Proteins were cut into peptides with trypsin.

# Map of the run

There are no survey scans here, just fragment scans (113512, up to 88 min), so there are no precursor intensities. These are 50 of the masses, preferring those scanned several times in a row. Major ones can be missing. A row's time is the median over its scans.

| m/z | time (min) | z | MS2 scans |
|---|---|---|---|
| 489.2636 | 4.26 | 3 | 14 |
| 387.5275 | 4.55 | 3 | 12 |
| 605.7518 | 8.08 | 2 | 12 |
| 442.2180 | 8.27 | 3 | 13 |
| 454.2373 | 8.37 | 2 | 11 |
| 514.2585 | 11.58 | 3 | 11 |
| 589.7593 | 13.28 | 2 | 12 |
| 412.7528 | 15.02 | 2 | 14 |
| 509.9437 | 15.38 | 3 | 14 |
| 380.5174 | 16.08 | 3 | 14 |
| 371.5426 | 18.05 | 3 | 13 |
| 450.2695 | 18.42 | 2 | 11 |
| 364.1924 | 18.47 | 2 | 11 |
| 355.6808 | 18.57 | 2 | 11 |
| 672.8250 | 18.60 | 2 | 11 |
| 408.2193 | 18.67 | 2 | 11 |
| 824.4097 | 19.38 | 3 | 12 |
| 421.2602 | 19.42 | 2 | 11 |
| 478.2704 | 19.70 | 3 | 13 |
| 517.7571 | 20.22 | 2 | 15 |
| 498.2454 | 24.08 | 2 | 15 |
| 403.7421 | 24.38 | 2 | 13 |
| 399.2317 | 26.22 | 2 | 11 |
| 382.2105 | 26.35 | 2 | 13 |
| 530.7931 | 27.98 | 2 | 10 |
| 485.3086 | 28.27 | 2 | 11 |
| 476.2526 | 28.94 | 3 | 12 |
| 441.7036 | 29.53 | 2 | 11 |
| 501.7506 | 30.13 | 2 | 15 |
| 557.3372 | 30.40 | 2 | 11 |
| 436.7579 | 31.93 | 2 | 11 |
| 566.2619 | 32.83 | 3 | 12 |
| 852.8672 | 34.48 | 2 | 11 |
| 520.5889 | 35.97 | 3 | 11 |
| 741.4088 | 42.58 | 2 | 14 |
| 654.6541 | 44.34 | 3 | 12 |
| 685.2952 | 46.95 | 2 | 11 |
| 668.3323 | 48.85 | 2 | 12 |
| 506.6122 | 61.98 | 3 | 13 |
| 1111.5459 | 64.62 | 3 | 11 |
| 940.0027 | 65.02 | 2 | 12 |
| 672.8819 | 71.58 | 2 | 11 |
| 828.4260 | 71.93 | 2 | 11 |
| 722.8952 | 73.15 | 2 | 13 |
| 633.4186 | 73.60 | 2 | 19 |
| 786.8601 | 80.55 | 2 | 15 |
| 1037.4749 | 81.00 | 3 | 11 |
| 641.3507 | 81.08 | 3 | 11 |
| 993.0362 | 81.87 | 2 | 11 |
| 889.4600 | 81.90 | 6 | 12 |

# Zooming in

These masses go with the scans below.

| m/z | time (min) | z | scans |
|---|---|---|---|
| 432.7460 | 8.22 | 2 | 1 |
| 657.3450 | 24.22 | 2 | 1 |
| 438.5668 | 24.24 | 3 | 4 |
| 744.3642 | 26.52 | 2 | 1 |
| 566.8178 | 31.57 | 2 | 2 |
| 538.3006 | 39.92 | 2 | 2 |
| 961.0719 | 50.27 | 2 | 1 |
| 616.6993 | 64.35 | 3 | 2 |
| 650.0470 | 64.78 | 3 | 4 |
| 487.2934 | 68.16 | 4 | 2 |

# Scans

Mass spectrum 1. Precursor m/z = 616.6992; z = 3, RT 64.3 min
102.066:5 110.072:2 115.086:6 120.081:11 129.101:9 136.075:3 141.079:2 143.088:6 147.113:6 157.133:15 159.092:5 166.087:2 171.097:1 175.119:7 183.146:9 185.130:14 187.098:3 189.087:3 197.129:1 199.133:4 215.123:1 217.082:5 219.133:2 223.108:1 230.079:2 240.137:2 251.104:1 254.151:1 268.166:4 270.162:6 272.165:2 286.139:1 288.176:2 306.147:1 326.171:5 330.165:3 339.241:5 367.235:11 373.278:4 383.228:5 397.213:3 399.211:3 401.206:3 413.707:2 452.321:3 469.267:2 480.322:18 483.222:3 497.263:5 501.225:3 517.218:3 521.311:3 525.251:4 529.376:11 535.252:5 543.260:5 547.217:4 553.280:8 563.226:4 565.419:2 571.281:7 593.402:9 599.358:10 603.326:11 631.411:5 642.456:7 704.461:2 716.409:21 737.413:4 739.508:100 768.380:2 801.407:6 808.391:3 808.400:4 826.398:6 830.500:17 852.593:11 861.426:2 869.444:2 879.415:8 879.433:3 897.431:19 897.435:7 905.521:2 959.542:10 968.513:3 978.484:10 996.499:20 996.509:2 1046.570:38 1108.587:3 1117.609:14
Hits:
1. EKNEPLDAVIPIGVLIK	99%
Labelled peaks: 147.113 [y1], 373.278 [y3], 529.376 [y5], 642.456 [y6], 739.508 [y7], 852.593 [y8], 501.225 [b4], 826.398 [b7], 413.707 [b7²⁺], 897.431 [b8], 996.499 [b9], 129.101 [y1-H2O], 240.137 [b2-H2O], 483.222 [b4-H2O], 808.391 [b7-H2O], 879.415 [b8-H2O], 978.484 [b9-H2O], 268.166 [int(PIG)], 286.139 [int(DAV)], 326.171 [int(PLD)], 367.235 [int(PIGV)], 593.402 [int(PIGVLI)]

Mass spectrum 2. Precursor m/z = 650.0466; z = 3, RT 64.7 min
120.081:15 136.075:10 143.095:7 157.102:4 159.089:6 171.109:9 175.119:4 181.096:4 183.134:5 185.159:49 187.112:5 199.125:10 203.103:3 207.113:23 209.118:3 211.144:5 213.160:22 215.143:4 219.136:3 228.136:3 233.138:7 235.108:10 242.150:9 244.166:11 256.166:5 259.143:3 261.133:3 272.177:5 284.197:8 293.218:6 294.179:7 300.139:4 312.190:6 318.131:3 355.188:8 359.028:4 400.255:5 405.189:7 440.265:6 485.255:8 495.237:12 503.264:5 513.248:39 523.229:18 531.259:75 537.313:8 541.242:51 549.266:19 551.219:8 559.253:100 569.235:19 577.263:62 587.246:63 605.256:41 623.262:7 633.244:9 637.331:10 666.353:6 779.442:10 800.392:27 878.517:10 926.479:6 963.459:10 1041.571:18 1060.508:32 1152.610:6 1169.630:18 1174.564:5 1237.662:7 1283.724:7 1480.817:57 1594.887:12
Hits:
1. IVAALPTIQYVLEHK(fo)PK	90%
Labelled peaks: 244.166 [y2], 400.255 [y3], 537.313 [y4], 666.353 [y5], 779.442 [y6], 878.517 [y7], 1041.571 [y8], 1169.630 [y9], 1480.817 [y12], 213.160 [b2], 284.197 [b3], 1152.610 [y9-NH3], 136.075 [imm. Y]

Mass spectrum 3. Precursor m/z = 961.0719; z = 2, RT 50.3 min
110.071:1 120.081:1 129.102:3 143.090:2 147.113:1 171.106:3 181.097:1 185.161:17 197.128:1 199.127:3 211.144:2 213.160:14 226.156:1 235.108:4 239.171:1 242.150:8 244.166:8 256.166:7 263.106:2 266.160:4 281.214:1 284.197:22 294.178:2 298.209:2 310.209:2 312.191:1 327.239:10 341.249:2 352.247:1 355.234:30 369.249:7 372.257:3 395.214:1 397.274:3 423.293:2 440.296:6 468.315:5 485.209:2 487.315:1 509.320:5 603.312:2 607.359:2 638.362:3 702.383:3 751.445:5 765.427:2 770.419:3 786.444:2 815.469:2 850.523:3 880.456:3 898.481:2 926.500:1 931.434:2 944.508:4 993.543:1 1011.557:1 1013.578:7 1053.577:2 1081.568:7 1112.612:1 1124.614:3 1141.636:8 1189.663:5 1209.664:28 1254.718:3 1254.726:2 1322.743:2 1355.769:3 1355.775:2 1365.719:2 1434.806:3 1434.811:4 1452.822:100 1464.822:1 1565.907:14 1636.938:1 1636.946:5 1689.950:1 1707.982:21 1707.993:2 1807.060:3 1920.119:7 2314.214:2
Hits:
1. IVAALPTIQYVLEHKPK picked at isotope +1	99%
Labelled peaks: 147.113 [y1], 244.166 [y2], 372.257 [y3], 509.320 [y4], 638.362 [y5], 751.445 [y6], 1013.578 [y8], 1141.636 [y9], 1254.718 [y10], 1355.769 [y11], 1452.822 [y12], 1565.907 [y13], 1636.946 [y14], 1707.982 [y15], 1807.060 [y16], 213.160 [b2], 284.197 [b3], 355.234 [b4], 468.315 [b5], 129.102 [y1-H2O], 226.156 [y2-H2O], 1124.614 [y9-NH3], 1434.811 [y12-H2O], 327.239 [a4], 211.144 [int(LP)], 242.150 [int(IQ)], 256.166 [int(AAL)], 266.160 [int(HK)], 312.191 [int(LPT)], 603.312 [int(PTIQY)], 702.383 [int(PTIQYV)], 110.071 [imm. H]

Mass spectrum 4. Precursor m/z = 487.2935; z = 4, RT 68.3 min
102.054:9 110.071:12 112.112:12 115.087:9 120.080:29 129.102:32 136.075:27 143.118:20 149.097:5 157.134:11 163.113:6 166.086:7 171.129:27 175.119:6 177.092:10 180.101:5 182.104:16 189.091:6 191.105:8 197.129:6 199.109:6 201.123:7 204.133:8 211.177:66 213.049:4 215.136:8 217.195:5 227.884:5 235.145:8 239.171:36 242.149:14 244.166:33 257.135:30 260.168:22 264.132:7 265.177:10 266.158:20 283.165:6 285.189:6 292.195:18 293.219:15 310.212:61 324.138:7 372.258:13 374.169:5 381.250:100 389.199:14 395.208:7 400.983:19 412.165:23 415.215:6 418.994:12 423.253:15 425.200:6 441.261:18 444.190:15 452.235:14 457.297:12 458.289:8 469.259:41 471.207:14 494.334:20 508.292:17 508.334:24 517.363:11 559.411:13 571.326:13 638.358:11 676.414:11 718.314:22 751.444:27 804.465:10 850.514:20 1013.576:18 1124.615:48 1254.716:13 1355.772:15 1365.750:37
Hits:
1. (+26)-IVAALPTIQYVLEHKPK	90%
Labelled peaks: 244.166 [y2], 372.258 [y3], 638.358 [y5], 751.444 [y6], 850.514 [y7], 1013.576 [y8], 571.326 [y9²⁺], 1254.716 [y10], 1355.772 [y11], 310.212 [b3], 381.250 [b4], 494.334 [b5], 129.102 [y1-H2O], 1124.615 [y9-NH3], 112.112 [a1], 211.177 [a2], 242.149 [int(VAA)], 102.054 [imm. E], 110.071 [imm. H], 136.075 [imm. Y]

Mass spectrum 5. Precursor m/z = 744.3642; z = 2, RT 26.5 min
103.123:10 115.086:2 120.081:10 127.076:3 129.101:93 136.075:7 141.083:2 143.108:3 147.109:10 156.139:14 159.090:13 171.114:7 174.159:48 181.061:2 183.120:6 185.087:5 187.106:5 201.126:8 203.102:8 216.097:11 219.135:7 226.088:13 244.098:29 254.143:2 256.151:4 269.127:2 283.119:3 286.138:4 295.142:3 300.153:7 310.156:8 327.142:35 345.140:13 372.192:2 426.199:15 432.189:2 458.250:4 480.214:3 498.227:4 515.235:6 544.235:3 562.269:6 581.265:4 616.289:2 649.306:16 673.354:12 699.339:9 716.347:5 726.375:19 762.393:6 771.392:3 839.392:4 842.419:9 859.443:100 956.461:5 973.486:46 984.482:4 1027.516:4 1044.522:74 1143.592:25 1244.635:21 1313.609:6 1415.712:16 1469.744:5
Hits:
1. NETVANPISNSWR	99%
Labelled peaks: 562.269 [y4], 649.306 [y5], 762.393 [y6], 859.443 [y7], 973.486 [y8], 1044.522 [y9], 1143.592 [y10], 1244.635 [y11], 244.098 [b2], 345.140 [b3], 1313.609 [b12], 842.419 [y7-NH3], 956.461 [y8-NH3], 426.199 [b4-H2O], 498.227 [b5-NH3], 216.097 [a2], 171.114 [int(VA)], 159.090 [imm. W]

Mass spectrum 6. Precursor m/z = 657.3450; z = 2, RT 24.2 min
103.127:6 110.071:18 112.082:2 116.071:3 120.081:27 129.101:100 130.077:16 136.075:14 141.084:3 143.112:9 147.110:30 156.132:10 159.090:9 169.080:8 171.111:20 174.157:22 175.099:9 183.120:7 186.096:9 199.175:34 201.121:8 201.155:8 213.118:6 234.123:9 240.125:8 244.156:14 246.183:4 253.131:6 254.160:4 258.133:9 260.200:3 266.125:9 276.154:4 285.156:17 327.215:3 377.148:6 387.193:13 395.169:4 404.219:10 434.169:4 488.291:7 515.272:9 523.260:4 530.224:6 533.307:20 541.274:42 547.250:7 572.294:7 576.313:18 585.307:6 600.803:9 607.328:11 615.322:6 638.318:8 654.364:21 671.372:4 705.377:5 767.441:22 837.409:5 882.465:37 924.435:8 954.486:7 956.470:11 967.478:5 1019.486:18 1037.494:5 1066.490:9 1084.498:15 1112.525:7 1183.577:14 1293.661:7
Hits:
1. LGNFDLIHQEK	99%
Labelled peaks: 276.154 [y2], 404.219 [y3], 541.274 [y4], 654.364 [y5], 767.441 [y6], 882.465 [y7], 515.272 [y8²⁺], 572.294 [y9²⁺], 600.803 [y10²⁺], 171.111 [b2], 285.156 [b3], 547.250 [b5], 129.101 [y1-H2O], 387.193 [y3-NH3], 523.260 [y4-H2O], 1183.577 [y10-NH3], 530.224 [b5-NH3], 377.148 [int(NFD)], 395.169 [int(HQE)], 434.169 [int(GNFD)], 110.071 [imm. H], 120.081 [imm. F]

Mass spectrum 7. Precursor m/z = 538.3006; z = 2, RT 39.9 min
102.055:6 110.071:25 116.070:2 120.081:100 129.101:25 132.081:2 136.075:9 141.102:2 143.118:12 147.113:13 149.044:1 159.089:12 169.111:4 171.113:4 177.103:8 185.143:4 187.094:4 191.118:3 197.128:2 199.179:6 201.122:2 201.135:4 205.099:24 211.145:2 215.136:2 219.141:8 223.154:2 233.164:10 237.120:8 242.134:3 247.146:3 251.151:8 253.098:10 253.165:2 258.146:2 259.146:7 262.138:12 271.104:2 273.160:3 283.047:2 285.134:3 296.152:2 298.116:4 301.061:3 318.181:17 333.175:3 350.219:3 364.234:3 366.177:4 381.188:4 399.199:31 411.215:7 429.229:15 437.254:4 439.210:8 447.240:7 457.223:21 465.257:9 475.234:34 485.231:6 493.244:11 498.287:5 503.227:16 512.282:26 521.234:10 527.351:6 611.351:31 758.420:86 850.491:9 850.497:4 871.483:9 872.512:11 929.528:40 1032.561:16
Hits:
1. FGIFVLHDK	99%
Labelled peaks: 147.113 [y1], 262.138 [y2], 399.199 [y3], 512.282 [y4], 611.351 [y5], 758.420 [y6], 205.099 [b2], 318.181 [b3], 129.101 [y1-H2O], 381.188 [y3-H2O], 447.240 [b4-H2O], 177.103 [a2], 143.118 [int(GI-CO)], 171.113 [int(GI)], 223.154 [int(LH-CO)], 247.146 [int(FV)], 251.151 [int(LH)], 350.219 [int(VLH)], 366.177 [int(LHD)], 110.071 [imm. H], 120.081 [imm. F]

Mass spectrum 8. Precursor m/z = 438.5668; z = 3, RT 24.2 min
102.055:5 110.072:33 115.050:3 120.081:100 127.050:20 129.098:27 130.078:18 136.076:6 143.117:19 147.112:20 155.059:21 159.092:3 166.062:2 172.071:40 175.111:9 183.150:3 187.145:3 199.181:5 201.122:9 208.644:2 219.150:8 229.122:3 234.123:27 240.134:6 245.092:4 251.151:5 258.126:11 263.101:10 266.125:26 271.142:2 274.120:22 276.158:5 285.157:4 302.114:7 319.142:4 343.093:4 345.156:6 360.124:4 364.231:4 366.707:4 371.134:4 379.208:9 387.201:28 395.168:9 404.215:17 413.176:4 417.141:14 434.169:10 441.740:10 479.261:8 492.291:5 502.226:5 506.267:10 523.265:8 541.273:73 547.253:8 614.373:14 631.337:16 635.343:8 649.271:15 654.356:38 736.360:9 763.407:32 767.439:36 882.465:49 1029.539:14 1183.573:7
The same neutral mass as scan 6, at another charge and at about the same time. Shared peaks include scan 6's b3, b5, y2, y3, y4, y5, y6 and y7.
Hits:
1. LGNFDLIHQEK	99%
Labelled peaks: 147.112 [y1], 276.158 [y2], 404.215 [y3], 541.273 [y4], 271.142 [y4²⁺], 654.356 [y5], 767.439 [y6], 882.465 [y7], 441.740 [y7²⁺], 1029.539 [y8], 285.157 [b3], 547.253 [b5], 523.265 [y4-H2O], 506.267 [y8-H2O²⁺], 1183.573 [y10-NH3], 143.117 [a2], 172.071 [int(GN)], 251.151 [int(IH)], 263.101 [int(FD)], 266.125 [int(HQ)], 319.142 [int(GNF)], 379.208 [int(IHQ)], 395.168 [int(HQE)], 434.169 [int(GNFD)], 479.261 [int(DLIH)], 492.291 [int(LIHQ)], 102.055 [imm. E], 110.072 [imm. H], 120.081 [imm. F]

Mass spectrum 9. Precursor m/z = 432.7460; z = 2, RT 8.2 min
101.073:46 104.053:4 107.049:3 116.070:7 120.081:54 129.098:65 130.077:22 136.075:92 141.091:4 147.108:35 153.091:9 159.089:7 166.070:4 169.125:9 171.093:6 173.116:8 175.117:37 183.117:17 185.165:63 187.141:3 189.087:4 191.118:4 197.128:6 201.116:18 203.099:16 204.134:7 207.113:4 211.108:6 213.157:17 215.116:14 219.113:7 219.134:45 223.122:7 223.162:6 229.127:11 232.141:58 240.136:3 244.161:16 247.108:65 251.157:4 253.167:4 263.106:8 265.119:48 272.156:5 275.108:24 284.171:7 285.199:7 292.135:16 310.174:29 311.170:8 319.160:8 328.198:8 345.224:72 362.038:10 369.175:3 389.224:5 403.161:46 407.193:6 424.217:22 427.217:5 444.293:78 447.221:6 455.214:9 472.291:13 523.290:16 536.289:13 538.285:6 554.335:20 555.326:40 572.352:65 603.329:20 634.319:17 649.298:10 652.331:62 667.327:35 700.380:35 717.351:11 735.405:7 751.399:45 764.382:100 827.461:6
Hits:
1. IVEVNYK	90%
Labelled peaks: 310.174 [y2], 424.217 [y3], 523.290 [y4], 652.331 [y5], 751.399 [y6], 213.157 [b2], 407.193 [y3-NH3], 634.319 [y5-H2O], 538.285 [b5-NH3], 700.380 [b6-H2O], 185.165 [a2], 136.075 [imm. Y]

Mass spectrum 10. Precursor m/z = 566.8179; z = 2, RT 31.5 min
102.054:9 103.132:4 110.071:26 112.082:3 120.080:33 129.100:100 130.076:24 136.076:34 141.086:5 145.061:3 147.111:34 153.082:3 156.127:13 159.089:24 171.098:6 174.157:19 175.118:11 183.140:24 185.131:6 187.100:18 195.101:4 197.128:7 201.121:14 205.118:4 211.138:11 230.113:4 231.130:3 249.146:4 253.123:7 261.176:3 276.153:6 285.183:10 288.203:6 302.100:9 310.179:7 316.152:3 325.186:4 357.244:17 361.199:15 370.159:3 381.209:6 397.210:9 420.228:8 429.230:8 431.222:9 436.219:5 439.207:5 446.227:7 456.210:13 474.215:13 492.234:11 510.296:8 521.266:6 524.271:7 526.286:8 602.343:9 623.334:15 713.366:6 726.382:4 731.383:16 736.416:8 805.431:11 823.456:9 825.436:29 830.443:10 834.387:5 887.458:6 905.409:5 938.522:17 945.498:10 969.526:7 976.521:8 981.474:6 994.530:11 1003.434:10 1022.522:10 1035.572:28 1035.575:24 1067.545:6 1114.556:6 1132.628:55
Hits:
1. PPLSEVISYK	99%
Labelled peaks: 147.111 [y1], 310.179 [y2], 397.210 [y3], 510.296 [y4], 825.436 [y7], 938.522 [y8], 1035.572 [y9], 524.271 [b5], 623.334 [b6], 736.416 [b7], 823.456 [b8], 361.199 [y6-NH3²⁺], 805.431 [b8-H2O], 1132.628 [p], 316.152 [int(SEV)], 526.286 [int(PLSEV)], 102.054 [imm. E], 136.076 [imm. Y]

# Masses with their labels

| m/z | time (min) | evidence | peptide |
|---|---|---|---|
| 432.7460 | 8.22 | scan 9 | IVEVNYK |
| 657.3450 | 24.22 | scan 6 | LGNFDLIHQEK |
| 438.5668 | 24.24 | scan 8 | LGNFDLIHQEK |
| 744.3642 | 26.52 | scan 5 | NETVANPISNSWR |
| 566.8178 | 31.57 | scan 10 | PPLSEVISYK |
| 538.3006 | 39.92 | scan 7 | FGIFVLHDK |
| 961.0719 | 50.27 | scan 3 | IVAALPTIQYVLEHKPK picked at isotope +1 |
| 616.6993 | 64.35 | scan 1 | EKNEPLDAVIPIGVLIK |
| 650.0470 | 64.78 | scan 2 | IVAALPTIQYVLEHK(fo)PK |
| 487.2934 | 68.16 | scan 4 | (+26)-IVAALPTIQYVLEHKPK |